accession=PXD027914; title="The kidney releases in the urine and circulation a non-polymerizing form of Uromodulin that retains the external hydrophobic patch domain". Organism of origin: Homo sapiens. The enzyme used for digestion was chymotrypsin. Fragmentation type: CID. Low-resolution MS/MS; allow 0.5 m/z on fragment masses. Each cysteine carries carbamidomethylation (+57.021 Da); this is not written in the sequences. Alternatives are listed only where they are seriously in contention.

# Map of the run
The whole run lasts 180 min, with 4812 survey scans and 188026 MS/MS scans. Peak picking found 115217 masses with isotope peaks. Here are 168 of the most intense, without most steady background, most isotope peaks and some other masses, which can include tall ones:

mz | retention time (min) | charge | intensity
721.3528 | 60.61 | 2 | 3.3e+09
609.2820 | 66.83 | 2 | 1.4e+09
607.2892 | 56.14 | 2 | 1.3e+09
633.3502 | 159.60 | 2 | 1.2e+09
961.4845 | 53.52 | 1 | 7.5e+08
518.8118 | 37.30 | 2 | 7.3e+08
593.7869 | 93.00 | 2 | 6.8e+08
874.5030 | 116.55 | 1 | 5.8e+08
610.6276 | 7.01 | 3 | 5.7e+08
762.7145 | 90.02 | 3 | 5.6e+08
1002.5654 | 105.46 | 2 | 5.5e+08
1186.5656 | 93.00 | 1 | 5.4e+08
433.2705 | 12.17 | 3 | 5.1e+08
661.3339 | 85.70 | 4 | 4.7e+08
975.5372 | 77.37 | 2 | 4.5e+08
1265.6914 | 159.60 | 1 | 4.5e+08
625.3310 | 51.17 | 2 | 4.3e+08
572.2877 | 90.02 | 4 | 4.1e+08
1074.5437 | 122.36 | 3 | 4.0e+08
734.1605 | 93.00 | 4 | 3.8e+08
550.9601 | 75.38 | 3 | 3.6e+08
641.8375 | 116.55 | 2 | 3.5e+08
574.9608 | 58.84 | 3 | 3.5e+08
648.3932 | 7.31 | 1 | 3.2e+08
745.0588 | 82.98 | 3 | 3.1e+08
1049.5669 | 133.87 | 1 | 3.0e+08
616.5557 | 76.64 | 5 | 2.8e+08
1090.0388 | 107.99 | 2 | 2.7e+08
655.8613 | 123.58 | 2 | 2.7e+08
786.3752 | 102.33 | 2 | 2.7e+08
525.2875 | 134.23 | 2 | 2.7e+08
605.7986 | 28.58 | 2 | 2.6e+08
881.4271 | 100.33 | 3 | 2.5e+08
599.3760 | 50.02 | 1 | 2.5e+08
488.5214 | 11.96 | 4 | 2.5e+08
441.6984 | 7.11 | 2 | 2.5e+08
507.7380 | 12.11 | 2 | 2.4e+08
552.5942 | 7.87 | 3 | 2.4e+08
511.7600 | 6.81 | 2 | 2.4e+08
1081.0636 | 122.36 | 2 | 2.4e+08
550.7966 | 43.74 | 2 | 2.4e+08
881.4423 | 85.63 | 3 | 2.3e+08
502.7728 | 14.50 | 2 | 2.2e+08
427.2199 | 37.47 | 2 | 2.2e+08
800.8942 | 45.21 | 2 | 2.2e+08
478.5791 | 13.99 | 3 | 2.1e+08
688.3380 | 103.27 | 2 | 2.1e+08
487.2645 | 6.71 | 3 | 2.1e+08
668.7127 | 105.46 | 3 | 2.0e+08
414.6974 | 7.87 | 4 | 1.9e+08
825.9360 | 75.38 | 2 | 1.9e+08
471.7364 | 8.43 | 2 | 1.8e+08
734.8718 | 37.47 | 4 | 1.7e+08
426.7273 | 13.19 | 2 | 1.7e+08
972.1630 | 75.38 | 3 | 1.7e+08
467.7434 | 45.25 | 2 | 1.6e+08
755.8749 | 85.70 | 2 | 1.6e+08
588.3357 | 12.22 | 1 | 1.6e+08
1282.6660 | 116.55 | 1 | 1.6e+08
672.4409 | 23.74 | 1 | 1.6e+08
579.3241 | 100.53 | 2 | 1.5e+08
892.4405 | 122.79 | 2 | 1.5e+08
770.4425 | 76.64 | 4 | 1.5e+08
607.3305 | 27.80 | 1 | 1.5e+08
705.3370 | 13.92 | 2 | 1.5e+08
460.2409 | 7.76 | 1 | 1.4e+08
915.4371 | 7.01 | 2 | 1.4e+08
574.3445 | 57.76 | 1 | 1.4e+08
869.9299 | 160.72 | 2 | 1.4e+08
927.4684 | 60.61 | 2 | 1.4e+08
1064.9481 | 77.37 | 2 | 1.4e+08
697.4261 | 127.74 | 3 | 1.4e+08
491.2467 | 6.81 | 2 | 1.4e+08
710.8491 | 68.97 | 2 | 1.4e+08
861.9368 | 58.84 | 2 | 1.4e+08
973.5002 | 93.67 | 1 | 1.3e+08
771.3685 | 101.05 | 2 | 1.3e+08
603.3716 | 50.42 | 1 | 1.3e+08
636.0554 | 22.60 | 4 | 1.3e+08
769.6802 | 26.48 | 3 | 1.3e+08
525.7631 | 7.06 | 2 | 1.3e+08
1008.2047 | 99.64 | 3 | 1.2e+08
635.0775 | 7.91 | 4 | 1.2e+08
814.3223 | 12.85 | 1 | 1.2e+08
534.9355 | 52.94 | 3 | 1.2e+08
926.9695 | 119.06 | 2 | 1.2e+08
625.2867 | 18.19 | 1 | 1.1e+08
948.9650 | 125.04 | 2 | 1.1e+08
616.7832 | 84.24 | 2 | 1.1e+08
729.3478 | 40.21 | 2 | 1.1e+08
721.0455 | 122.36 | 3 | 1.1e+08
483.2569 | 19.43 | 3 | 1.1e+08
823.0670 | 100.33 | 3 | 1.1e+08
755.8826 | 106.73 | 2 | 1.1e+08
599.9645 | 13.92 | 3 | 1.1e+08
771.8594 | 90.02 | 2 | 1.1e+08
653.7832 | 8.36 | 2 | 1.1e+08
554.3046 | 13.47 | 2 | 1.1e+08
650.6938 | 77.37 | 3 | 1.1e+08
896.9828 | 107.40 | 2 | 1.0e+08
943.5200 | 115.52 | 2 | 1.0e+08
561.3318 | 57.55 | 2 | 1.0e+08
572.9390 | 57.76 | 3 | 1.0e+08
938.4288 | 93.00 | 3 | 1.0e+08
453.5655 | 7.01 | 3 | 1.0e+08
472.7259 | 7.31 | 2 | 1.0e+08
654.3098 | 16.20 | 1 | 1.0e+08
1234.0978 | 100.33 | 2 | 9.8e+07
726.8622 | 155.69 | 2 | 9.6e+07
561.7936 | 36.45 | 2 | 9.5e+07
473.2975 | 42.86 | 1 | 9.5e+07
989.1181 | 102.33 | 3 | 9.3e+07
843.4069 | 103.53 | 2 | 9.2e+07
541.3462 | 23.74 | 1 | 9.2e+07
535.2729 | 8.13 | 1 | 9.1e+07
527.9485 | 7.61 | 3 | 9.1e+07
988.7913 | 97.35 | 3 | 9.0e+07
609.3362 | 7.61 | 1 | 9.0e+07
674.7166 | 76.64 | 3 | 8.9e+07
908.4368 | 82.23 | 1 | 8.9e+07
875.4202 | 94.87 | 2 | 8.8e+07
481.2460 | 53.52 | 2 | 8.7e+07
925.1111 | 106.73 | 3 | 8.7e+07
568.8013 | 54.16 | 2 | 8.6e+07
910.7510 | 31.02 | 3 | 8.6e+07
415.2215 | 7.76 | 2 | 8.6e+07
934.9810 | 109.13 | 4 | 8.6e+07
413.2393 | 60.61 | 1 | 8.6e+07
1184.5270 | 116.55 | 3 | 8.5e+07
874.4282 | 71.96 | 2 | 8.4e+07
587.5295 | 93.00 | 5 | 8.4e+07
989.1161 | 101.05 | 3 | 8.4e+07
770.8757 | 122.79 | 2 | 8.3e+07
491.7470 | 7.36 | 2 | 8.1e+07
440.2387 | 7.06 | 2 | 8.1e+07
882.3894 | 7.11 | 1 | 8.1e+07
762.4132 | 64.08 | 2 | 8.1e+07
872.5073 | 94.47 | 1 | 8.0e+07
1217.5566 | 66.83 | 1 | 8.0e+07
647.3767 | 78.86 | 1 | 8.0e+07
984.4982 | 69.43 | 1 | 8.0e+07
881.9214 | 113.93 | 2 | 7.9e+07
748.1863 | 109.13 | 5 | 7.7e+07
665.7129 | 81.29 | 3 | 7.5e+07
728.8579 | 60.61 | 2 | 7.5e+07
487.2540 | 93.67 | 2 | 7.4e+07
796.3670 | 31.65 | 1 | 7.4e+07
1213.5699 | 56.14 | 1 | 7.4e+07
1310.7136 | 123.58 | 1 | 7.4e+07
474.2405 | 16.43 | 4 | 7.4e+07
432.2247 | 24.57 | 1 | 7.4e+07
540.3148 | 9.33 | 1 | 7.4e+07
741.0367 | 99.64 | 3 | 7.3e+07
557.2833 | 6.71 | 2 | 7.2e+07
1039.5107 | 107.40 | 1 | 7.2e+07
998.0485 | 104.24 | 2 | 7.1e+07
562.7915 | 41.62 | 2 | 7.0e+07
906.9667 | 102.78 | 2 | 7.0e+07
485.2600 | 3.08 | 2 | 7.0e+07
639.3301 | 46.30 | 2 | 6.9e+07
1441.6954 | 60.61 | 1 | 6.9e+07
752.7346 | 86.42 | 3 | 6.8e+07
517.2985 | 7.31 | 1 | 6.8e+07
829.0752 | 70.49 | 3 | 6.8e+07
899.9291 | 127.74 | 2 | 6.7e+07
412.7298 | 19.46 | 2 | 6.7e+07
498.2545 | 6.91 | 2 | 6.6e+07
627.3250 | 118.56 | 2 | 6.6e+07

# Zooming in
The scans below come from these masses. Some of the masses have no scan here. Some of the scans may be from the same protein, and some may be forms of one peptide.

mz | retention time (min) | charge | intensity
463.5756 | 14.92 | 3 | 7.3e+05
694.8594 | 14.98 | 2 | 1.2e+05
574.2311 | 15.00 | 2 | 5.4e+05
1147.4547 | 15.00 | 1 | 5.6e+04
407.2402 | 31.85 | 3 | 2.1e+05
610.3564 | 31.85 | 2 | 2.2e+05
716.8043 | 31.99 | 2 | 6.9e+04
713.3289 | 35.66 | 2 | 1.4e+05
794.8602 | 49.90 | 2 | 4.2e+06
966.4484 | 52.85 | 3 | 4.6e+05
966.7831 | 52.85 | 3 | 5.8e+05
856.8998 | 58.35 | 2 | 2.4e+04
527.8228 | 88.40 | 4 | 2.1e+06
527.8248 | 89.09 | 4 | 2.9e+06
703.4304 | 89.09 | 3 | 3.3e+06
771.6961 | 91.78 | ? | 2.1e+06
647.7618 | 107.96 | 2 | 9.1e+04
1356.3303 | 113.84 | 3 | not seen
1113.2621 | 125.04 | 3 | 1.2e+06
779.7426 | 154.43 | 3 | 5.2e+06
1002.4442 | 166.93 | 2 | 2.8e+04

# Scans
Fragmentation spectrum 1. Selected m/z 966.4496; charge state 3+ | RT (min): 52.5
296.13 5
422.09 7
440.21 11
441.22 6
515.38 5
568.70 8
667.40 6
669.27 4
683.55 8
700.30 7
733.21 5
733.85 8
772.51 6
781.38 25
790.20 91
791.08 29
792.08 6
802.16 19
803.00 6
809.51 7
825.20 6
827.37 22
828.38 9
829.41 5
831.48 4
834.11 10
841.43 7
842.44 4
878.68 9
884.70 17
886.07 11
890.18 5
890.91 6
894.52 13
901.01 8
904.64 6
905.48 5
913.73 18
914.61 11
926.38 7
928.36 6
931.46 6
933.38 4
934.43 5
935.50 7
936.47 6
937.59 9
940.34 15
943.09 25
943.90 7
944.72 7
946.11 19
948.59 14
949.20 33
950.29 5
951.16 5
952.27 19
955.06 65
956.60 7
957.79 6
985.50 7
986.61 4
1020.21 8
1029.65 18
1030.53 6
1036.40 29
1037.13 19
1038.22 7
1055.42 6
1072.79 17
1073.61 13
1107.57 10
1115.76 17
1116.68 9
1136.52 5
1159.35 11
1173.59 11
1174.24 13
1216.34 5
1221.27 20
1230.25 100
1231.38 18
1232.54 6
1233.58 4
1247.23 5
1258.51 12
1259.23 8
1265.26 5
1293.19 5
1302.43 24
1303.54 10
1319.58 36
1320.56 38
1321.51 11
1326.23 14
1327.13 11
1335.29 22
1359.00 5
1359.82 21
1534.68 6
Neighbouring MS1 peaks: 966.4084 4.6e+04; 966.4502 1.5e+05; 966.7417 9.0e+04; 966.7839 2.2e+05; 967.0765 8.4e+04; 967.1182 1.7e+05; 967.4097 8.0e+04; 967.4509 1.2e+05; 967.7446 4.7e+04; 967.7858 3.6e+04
Peak identities:
- 296.13: y2 +NY
- 440.21: y4 +GS
- 667.40: y6 +NI
- 841.43: y8 +SS
- 928.36: y9 +S
- 1319.58: y13
- 1036.40: y20(2+)
- 669.27: b7
- 827.37: b9 +GT
- 790.20: b16(2+)
- 913.73: b18(2+) +SC
- 1072.79: b22(2+)
- 1258.51: b26(2+)
- 886.07: y17-18(2+)
- 809.51: b9-18
- 1020.21: b21-18(2+)
- 828.38: b9+i
- 842.44: y8+i
Peptide call: TQPPSASGTPGQRVTISCSGSSSNIGSNY
Est. probability: 99%
Alternatives: none close
Protein: Immunoglobulin lambda variable 1-47 (IGLV1-47, P01700)

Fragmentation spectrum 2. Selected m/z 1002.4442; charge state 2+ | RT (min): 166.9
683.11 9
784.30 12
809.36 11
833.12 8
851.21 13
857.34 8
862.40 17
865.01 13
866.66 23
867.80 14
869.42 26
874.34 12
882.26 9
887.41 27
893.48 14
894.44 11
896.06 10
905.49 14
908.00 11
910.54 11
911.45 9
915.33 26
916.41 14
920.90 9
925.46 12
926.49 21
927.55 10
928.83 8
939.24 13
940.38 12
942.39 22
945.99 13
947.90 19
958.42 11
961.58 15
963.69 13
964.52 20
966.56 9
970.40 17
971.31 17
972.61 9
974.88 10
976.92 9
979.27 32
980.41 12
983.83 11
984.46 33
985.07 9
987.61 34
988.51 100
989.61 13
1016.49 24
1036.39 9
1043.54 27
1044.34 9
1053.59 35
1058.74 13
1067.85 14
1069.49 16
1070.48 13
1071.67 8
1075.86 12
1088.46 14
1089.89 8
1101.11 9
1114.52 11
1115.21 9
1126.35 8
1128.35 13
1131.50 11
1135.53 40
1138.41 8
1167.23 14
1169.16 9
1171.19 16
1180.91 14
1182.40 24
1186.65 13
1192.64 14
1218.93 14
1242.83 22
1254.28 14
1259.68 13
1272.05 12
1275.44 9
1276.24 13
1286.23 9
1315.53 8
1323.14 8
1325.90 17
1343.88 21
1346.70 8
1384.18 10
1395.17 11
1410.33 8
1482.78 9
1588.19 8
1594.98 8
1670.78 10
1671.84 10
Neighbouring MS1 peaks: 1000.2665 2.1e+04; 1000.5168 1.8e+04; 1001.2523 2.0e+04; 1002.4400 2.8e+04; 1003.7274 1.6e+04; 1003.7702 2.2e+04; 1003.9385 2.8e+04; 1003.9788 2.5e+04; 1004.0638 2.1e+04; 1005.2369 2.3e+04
Peak identities:
- 988.51: y8
- 1135.53: y9 +F
- 869.42: b7
- 1016.49: b8 +F
- 1670.78: b14
- 989.61: y8+i
- 1671.84: b14+i
Peptide call: TCMITDFFPEDITVEW
Est. probability: 75%
Alternatives: none close

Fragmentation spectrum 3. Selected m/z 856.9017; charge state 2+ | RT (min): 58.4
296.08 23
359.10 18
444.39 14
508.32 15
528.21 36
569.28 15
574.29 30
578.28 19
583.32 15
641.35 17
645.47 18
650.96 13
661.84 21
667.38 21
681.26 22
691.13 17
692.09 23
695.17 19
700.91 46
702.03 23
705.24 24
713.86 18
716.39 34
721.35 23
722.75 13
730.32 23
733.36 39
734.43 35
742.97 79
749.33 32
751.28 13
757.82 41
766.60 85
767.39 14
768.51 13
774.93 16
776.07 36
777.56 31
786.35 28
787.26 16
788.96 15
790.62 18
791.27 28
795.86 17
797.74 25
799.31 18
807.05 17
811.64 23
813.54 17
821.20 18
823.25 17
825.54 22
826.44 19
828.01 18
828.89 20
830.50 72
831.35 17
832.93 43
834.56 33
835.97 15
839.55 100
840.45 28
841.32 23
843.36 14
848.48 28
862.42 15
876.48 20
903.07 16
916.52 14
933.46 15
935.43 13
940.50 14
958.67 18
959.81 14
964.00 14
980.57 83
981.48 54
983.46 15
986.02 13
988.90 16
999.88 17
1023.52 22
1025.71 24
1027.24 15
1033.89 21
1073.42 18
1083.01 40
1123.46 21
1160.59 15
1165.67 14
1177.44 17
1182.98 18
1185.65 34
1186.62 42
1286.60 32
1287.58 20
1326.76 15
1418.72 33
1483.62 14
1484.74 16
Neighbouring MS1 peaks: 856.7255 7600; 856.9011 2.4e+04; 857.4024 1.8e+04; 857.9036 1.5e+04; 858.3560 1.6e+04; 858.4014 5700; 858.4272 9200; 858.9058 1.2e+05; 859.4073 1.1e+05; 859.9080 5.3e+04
Peak identities:
- 296.08: y2 +NY
- 528.21: y4 +TM
- 641.35: y5 +L
- 980.57: y9
- 1483.62: y13
- 733.36: b6
- 830.50: b7 +P
- 1185.65: b11
- 1286.60: b12 +T
- 766.60: b14(2+) +MN
- 716.39: b6-17
- 916.52: a8
- 831.35: b7+i
- 981.48: y9+i
- 1287.58: b12+i
Peptide call: KTPENYPNAGLTMNY
Est. probability: 99%
Alternatives: none close
Protein: Plasminogen (PLG, P00747)

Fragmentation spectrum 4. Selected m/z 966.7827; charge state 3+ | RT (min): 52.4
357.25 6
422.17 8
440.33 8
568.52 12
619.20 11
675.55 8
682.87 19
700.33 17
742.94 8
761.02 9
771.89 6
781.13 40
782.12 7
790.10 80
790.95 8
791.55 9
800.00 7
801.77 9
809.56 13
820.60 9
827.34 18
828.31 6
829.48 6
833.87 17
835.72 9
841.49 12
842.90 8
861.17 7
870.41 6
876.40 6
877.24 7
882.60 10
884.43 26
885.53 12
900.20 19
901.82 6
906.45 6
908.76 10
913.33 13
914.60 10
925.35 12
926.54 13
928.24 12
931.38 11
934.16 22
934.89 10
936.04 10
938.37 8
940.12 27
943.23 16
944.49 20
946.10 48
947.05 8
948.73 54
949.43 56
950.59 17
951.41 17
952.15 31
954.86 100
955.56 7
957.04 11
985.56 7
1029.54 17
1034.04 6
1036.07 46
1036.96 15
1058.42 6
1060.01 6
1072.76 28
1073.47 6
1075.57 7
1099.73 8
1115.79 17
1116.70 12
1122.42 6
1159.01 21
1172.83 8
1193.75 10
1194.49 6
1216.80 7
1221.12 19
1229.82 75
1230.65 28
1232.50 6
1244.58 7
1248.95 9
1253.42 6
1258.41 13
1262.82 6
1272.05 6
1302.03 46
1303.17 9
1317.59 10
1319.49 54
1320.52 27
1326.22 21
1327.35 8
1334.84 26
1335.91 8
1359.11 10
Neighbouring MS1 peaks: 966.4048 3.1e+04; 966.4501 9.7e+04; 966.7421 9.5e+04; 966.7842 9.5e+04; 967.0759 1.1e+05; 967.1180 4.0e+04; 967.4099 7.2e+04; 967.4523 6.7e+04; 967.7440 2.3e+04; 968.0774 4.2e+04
Peak identities:
- 440.33: y4
- 841.49: y8
- 928.24: y9 +S
- 1232.50: y12 +CSG
- 1319.49: y13 +S
- 1036.07: y20(2+)
- 1159.01: y23(2+) +SGT
- 1334.84: y27(2+)
- 827.34: b9
- 682.87: b14(2+)
- 790.10: b16(2+) +TI
- 833.87: b17(2+) +S
- 913.33: b18(2+) +C
- 957.04: b19(2+) +S
- 1072.76: b22(2+) +GSS
- 1229.82: b25(2+) +SNI
- 1258.41: b26(2+) +G
- 1302.03: b27(2+) +S
- 1359.11: b28(2+) +N
- 422.17: y4-18
- 906.45: b10-18
- 781.13: b16-18(2+)
- 828.31: b9+i
- 1320.52: y13+i
Peptide call: TQPPSASGTPGQRVTISCSGSSSNIGSNY picked at isotope +1
Est. probability: 55%
Alternatives: TQPPSASGTPGQ[Deamidated]RVTISCSGSSSNIGSNY (10%); TQPPSASGTPGQRVTISCSGSSSN[Deamidated]IGSNY (5%)
Protein: Immunoglobulin lambda variable 1-47 (IGLV1-47, P01700), if the peptide is right

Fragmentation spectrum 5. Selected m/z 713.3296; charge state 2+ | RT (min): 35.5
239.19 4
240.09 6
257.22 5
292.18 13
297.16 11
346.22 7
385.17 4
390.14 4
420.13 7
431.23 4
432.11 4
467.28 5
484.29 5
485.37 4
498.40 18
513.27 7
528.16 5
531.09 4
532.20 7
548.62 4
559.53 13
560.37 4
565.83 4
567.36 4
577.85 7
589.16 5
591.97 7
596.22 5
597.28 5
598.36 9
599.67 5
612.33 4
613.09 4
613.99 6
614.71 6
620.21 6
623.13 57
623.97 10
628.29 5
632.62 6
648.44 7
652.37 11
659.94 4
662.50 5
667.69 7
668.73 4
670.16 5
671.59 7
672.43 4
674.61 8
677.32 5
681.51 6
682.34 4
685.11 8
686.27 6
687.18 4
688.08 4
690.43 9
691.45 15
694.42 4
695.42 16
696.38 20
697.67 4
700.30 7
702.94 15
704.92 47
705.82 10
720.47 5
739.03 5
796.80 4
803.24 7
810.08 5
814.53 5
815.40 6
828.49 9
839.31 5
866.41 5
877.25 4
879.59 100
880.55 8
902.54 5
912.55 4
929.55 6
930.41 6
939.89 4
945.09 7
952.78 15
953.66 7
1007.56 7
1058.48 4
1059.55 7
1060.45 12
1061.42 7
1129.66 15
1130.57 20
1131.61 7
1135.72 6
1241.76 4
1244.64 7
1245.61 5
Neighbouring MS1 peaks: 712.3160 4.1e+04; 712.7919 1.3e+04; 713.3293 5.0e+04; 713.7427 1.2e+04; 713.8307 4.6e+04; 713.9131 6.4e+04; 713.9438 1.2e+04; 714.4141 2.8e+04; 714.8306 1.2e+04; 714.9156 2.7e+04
Peak identities:
- 297.16: y2 +DY
- 612.33: y5 +DEA
- 828.49: y7 +SE
- 598.36: b6
- 814.53: b8 +SE
- 929.55: b9 +D
- 1058.48: b10 +E
- 1129.66: b11 +A
- 1244.64: b12 +D
- 623.13: b12(2+)
- 912.55: b9-17
- 1245.61: b12+i
Peptide call: AISGLRSEDEADY
Est. probability: 99%
Alternatives: none close
Protein: Immunoglobulin lambda variable 1-47 (IGLV1-47, P01700)

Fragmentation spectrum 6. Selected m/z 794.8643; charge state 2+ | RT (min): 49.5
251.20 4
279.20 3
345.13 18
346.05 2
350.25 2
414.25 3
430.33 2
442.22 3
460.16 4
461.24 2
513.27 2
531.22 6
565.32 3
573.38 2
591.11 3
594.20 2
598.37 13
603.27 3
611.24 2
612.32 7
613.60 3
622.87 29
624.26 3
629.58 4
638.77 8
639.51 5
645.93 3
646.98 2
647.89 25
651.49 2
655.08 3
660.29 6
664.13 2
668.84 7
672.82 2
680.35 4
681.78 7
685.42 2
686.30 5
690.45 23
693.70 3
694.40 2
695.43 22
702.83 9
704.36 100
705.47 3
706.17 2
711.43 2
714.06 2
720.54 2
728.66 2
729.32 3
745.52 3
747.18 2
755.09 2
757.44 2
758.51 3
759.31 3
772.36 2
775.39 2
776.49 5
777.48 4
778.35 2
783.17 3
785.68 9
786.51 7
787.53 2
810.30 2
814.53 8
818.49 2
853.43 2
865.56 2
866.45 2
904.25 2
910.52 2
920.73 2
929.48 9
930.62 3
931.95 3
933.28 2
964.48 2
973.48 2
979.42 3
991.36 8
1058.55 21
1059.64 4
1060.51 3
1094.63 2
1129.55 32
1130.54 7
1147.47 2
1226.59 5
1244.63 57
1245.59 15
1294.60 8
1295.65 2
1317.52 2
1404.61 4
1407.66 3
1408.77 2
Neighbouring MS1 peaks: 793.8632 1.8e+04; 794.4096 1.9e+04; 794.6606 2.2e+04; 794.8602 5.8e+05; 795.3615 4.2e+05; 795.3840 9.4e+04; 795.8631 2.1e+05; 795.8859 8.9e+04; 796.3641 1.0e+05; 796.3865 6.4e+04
Against scan 5, the neutral mass is about 163.07 Da heavier. Shared peaks include that scan's b6, b8, b9, b10, b11, b12 and b12(2+). Shifted by that mass: that scan's y2 to 460.16 (y3 here), y5 to 775.39 (y6 here), y7 to 991.36 (y8 here).
Peak identities:
- 345.13: y2 +YY
- 460.16: y3 +D
- 531.22: y4 +A
- 660.29: y5 +E
- 775.39: y6 +D
- 904.25: y7 +E
- 991.36: y8 +S
- 1147.47: y9 +R
- 1317.52: y11 +GL
- 1404.61: y12 +S
- 702.83: y12(2+)
- 598.37: b6
- 685.42: b7 +S
- 814.53: b8 +E
- 929.48: b9 +D
- 1058.55: b10 +E
- 1129.55: b11 +A
- 1244.63: b12 +D
- 622.87: b12(2+)
- 1407.66: b13 +Y
- 704.36: b13(2+)
- 1226.59: b12-18
- 695.43: b13-18(2+)
- 414.25: a5
- 785.68: p-18(2+)
- 930.62: b9+i
- 1059.64: b10+i
- 1245.59: b12+i
- 1408.77: b13+i
Peptide call: AISGLRSEDEADYY
Est. probability: 99%
Alternatives: none close
Protein: Immunoglobulin lambda variable 1-47 (IGLV1-47, P01700)

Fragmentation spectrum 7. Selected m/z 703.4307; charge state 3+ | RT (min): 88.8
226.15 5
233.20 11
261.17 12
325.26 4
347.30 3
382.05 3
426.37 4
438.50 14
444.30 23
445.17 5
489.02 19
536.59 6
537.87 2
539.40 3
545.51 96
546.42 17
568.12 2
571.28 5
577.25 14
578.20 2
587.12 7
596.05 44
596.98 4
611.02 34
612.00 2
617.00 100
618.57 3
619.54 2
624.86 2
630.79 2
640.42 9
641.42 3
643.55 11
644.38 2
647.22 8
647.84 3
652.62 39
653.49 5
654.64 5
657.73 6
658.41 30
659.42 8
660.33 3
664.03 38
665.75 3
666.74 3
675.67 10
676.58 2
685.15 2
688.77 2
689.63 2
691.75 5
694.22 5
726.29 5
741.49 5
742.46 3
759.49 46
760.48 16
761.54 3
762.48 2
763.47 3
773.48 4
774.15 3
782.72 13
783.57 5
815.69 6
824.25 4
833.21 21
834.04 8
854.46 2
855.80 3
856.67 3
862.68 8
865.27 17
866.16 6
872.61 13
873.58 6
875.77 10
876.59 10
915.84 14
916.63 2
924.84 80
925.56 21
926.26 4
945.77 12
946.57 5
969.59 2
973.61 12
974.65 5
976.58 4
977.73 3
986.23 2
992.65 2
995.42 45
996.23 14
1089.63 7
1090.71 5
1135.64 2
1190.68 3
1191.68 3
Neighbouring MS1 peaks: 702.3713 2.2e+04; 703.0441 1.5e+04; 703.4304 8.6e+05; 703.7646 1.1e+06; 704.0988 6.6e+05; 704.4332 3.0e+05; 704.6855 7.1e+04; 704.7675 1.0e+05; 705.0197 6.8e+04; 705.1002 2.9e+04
Peak identities:
- 347.30: y3 +KVT
- 444.30: y4 +P
- 545.51: y5 +T
- 658.41: y6 +L
- 759.49: y7 +T
- 872.61: y8 +I
- 973.61: y9 +T
- 763.47: y14(2+)
- 924.84: y17(2+) +PPK
- 617.00: y17(3+)
- 261.17: b2 +IF
- 1135.64: b10
- 675.67: b12(2+) +TI
- 782.72: b14(2+) +TL
- 833.21: b15(2+) +T
- 945.77: b17(2+) +PK
- 995.42: b18(2+) +V
- 664.03: b18(3+)
- 640.42: y6-18
- 741.49: y7-18
- 233.20: a2
- 445.17: y4+i
- 546.42: y5+i
- 659.42: y6+i
- 760.48: y7+i
- 873.58: y8+i
- 974.65: y9+i
Peptide call: IFPPKPKDVLTITLTPKVT
Est. probability: 99%
Alternatives: none close

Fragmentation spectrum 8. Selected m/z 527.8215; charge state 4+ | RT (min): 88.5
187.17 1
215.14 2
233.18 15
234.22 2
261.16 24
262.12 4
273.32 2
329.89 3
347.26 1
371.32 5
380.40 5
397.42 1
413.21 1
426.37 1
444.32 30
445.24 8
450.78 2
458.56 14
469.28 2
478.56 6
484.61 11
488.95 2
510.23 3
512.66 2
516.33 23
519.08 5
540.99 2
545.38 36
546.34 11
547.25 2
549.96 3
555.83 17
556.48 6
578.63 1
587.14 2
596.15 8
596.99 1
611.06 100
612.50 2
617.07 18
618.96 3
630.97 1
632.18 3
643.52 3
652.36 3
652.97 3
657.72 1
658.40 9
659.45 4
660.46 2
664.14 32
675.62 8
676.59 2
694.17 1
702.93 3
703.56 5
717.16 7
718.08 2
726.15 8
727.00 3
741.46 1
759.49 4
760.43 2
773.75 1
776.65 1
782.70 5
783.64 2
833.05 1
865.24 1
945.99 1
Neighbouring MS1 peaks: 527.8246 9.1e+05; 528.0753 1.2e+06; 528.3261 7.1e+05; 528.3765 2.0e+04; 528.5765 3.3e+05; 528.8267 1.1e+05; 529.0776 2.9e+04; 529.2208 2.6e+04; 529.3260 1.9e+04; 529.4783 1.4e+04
The same neutral mass as scan 7, in a different charge state and at about the same time. The peaks in common include that scan's b12(2+), b14(2+), b18(3+), y4, y5, y6, y7 and y17(3+).
Peak identities:
- 444.32: y4
- 545.38: y5 +T
- 658.40: y6 +L
- 759.49: y7 +T
- 380.40: y7(2+)
- 617.07: y17(3+)
- 261.16: b2 +IF
- 618.96: b11(2+)
- 675.62: b12(2+) +I
- 726.15: b13(2+) +T
- 484.61: b13(3+)
- 782.70: b14(2+) +L
- 555.83: b15(3+) +T
- 664.14: b18(3+) +PKV
- 233.18: a2
- 445.24: y4+i
- 546.34: y5+i
- 659.45: y6+i
- 760.43: y7+i
Peptide call: IFPPKPKDVLTITLTPKVT
Est. probability: 90%
Alternatives: none close

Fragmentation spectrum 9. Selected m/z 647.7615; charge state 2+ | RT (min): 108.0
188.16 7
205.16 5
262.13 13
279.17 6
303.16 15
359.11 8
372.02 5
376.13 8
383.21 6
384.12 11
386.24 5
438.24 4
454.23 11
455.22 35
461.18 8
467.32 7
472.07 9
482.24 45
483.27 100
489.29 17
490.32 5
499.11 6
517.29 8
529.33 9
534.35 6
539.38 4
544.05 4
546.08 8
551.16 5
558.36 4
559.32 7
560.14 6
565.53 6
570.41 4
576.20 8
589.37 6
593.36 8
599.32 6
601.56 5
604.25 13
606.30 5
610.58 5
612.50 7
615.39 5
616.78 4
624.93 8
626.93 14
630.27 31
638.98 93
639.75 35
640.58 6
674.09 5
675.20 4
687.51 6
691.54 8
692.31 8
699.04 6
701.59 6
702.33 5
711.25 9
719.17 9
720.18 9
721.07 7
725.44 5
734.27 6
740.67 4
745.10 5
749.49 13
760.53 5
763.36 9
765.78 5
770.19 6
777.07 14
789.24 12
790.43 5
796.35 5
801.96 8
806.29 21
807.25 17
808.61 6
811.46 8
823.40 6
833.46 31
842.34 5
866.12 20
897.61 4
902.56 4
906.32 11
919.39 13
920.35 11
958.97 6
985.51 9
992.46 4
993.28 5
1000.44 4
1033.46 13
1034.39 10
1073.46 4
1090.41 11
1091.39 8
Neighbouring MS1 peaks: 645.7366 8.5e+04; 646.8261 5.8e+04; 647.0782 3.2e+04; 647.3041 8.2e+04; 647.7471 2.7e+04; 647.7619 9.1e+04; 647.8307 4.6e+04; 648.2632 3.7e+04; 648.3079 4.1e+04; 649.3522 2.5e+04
Peak identities:
- 576.20: y4
- 806.29: y6 +DD
- 919.39: y7 +I
- 376.13: b3 +EMD
- 489.29: b4 +I
- 604.25: b5 +D
- 719.17: b6 +D
- 558.36: y4-18
- 461.18: a4
- 638.98: p-18(2+)
- 490.32: b4+i
Peptide call: EMDIDDEWEL
Est. probability: 50%
Alternatives: CTNSSQQHFW (10%)
The evidence is split between these peptides.
Protein: Anaphase-promoting complex subunit 4 (ANAPC4, Q9UJX5), if the peptide is right

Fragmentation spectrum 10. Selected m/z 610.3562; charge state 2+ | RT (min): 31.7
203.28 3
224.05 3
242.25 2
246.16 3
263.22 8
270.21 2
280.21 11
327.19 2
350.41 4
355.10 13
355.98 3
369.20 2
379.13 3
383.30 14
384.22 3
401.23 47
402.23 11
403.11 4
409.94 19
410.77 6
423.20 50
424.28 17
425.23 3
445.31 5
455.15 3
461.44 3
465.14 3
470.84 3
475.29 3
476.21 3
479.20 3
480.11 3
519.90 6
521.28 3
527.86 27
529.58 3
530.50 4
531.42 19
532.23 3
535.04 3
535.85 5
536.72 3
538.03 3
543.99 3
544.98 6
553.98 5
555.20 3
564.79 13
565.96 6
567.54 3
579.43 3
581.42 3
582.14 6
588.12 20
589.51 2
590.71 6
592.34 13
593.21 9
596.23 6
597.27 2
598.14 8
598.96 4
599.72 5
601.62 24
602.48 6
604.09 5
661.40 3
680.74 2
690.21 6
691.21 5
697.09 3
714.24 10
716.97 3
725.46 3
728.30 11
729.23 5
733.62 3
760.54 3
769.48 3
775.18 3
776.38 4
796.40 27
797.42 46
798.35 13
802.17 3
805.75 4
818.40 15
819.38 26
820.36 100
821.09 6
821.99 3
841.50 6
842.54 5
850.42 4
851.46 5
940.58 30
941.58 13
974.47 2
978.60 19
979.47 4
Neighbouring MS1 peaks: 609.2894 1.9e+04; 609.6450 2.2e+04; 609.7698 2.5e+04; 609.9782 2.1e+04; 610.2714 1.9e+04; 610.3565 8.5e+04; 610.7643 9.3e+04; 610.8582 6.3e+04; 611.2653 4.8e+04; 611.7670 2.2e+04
Peak identities:
- 280.21: y2 +NF
- 379.13: y3 +V
- 850.42: y8
- 978.60: y9 +K
- 242.25: b2 +IK
- 728.30: b7
- 841.50: b8 +L
- 940.58: b9 +V
- 527.86: b10(2+) +N
- 423.20: b4-18
- 581.42: b6-18
- 601.62: p-18(2+)
- 729.23: b7+i
- 941.58: b9+i
- 979.47: y9+i
Peptide call: IKKAGTELVNF
Est. probability: 99%
Alternatives: none close
Protein: Apolipoprotein A-II (APOA2, P02652)

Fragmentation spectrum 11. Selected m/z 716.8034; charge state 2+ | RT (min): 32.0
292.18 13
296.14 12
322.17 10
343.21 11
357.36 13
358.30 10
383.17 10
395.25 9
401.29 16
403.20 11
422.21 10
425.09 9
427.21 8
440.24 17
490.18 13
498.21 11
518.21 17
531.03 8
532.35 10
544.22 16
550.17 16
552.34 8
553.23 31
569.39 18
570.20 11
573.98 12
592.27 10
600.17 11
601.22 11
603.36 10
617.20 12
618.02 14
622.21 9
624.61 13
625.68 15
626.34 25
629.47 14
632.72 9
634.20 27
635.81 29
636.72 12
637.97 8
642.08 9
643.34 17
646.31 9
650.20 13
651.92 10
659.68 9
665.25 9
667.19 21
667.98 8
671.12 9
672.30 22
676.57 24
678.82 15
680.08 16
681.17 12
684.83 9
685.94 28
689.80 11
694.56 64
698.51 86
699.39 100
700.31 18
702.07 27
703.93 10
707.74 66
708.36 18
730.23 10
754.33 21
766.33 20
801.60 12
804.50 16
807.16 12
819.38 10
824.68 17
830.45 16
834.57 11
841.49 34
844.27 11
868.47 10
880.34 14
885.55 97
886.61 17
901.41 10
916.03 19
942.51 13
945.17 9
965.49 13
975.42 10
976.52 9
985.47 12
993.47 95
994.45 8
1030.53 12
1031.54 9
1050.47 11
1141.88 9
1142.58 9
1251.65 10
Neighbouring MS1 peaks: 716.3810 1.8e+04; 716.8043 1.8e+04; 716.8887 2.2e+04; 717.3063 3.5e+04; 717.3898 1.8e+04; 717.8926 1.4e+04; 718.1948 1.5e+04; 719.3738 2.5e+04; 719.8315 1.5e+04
Relative to scan 1, the neutral mass is about 1464.73 Da lighter. The peaks in common include scan 1's y2, y4 and y8.
Peak identities:
- 296.14: y2 +NY
- 383.17: y3 +S
- 440.24: y4 +G
- 553.23: y5 +I
- 754.33: y7 +SN
- 841.49: y8 +S
- 985.47: y10 +GS
- 592.27: b6
- 766.33: b8 +SS
- 880.34: b9 +N
- 993.47: b10 +I
- 1050.47: b11 +G
- 1251.65: b13 +SN
- 422.21: y4-18
- 343.21: b3-18
- 975.42: b10-18
- 707.74: p-18(2+)
- 994.45: b10+i
Peptide call: ISCSGSSSNIGSNY
Est. probability: 99%
Alternatives: none close
Protein: Immunoglobulin lambda variable 1-47 (IGLV1-47, P01700)

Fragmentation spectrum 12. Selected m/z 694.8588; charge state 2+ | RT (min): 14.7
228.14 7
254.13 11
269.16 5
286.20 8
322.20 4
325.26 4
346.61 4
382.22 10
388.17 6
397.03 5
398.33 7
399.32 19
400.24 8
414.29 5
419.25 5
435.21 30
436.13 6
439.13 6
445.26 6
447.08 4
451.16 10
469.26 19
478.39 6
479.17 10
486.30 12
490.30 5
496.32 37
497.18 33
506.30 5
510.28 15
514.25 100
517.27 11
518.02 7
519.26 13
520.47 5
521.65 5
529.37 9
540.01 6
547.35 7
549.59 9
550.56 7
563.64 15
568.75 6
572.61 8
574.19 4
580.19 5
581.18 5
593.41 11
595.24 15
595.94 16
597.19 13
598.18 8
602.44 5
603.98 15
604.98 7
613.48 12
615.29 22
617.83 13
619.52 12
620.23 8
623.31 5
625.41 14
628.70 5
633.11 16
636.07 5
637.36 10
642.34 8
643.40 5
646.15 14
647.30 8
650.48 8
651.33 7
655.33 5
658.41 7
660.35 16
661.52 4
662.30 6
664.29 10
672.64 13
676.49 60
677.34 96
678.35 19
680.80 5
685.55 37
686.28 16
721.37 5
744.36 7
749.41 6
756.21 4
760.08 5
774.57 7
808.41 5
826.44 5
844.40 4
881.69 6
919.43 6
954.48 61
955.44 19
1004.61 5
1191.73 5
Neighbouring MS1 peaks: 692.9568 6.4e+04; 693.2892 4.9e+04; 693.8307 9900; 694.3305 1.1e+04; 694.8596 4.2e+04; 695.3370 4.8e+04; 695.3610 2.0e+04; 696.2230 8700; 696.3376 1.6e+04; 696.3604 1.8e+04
Peak identities:
- 435.21: y4
- 677.34: y6 +NK
- 228.14: b3 +GLG
- 388.17: b4 +C
- 615.29: b6 +AR
- 826.44: b8 +PN
- 954.48: b9 +K
- 660.35: y6-17
- 597.19: b6-18
- 808.41: b8-18
- 685.55: p-18(2+)
- 436.13: y4+i
- 661.52: y6-17+i
- 678.35: y6+i
- 955.44: b9+i
Peptide call: GLGCARPNKPGVY
Est. probability: 99%
Alternatives: none close
Protein: Plasminogen (PLG, P00747) (or a close relative)

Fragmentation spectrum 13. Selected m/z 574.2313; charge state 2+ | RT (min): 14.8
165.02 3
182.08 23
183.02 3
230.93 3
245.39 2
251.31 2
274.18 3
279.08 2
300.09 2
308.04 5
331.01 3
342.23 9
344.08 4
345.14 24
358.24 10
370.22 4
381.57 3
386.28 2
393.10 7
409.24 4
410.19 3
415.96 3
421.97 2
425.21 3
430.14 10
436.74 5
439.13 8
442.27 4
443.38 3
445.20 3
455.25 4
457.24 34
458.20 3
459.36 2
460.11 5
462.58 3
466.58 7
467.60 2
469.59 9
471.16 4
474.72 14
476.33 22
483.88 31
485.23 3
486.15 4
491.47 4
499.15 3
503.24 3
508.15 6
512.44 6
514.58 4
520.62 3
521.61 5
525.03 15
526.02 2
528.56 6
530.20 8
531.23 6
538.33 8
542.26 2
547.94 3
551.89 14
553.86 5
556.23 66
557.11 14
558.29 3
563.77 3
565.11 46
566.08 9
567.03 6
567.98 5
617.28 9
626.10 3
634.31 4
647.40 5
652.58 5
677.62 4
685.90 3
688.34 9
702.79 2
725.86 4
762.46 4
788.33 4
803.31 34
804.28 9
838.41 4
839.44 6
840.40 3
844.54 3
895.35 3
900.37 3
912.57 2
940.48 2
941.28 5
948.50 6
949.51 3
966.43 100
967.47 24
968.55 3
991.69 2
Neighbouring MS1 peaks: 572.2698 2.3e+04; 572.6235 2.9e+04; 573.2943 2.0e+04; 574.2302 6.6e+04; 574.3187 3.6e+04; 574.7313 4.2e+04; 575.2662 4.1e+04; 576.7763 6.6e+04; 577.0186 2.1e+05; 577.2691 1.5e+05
Compared with scan 6, the neutral mass is about 441.27 Da lighter. Recurring here: that scan's y2 and y3. Moved by the same mass, divided by the ion's charge: that scan's b10 to 617.28 (b5 here), b11 to 688.34 (b6 here), b12 to 803.31 (b7 here), b13 to 966.43 (b8 here), b13(2+) to 483.88 (b8(2+) here).
Peak identities:
- 182.08: y1 +Y
- 345.14: y2 +Y
- 460.11: y3 +D
- 617.28: b5
- 688.34: b6 +A
- 803.31: b7 +D
- 966.43: b8 +Y
- 483.88: b8(2+)
- 471.16: b4-17
- 565.11: p-18(2+)
- 804.28: b7+i
- 967.47: b8+i
Peptide call: RSEDEADYY
Est. probability: 99%
Alternatives: none close
Protein: Immunoglobulin lambda variable 1-47 (IGLV1-47, P01700)

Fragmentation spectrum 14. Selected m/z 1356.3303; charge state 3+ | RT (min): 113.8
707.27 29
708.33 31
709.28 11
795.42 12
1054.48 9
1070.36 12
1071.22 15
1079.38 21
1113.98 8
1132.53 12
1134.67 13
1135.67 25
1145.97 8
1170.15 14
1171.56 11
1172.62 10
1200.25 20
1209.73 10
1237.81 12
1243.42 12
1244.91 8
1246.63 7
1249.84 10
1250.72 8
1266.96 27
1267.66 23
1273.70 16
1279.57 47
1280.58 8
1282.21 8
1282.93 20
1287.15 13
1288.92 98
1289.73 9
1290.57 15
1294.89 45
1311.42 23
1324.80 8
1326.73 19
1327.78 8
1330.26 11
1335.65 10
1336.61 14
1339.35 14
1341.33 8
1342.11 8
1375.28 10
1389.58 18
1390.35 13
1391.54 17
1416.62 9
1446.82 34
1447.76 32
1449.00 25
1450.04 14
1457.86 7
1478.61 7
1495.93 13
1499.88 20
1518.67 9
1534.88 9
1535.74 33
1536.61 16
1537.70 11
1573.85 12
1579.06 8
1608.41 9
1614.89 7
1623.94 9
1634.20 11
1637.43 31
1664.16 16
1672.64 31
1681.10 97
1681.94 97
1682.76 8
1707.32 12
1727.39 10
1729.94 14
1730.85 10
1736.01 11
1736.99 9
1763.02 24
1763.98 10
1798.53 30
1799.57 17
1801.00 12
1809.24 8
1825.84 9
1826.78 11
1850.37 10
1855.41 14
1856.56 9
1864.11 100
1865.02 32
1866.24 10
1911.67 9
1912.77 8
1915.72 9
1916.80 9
Peak identities: none
Peptide call: no reliable match

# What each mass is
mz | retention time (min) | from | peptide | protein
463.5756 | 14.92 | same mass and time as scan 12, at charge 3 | GLGCARPNKPGVY | PLG (or a close relative)
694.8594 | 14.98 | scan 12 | GLGCARPNKPGVY | PLG (or a close relative)
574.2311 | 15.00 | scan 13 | RSEDEADYY | IGLV1-47
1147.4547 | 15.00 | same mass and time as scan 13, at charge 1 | RSEDEADYY | IGLV1-47
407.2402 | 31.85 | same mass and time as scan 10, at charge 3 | IKKAGTELVNF | APOA2
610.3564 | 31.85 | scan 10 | IKKAGTELVNF | APOA2
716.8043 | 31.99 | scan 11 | ISCSGSSSNIGSNY | IGLV1-47
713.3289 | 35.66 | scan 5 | AISGLRSEDEADY | IGLV1-47
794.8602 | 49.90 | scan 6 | AISGLRSEDEADYY | IGLV1-47
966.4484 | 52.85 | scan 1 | TQPPSASGTPGQRVTISCSGSSSNIGSNY | IGLV1-47
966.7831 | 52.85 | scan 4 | TQPPSASGTPGQRVTISCSGSSSNIGSNY picked at isotope +1 (uncertain) | IGLV1-47, if the peptide is right
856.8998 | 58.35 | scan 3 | KTPENYPNAGLTMNY | PLG
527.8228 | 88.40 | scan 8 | IFPPKPKDVLTITLTPKVT | -
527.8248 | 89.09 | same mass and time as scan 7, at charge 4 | IFPPKPKDVLTITLTPKVT | -
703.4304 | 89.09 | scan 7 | IFPPKPKDVLTITLTPKVT | -
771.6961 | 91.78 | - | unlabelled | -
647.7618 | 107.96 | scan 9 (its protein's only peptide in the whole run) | EMDIDDEWEL (uncertain) | ANAPC4, if the peptide is right (rests on one peptide)
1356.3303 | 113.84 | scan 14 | unlabelled | -
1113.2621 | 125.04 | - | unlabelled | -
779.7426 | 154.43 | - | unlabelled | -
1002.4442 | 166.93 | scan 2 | TCMITDFFPEDITVEW (uncertain) | -

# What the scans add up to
- Scans 1, 5, 6, 11 and 13: 5 peptides of Immunoglobulin lambda variable 1-47 (IGLV1-47, P01700). These scans cover residues 24-52 and 94-107 of its 117 residues. Scan 4 may belong here too.
- Scans 3 and 12: 2 peptides of Plasminogen (PLG, P00747). These scans cover residues 411-425 and 781-793 of its 810 residues. 1 of the peptides could also come from a close relative.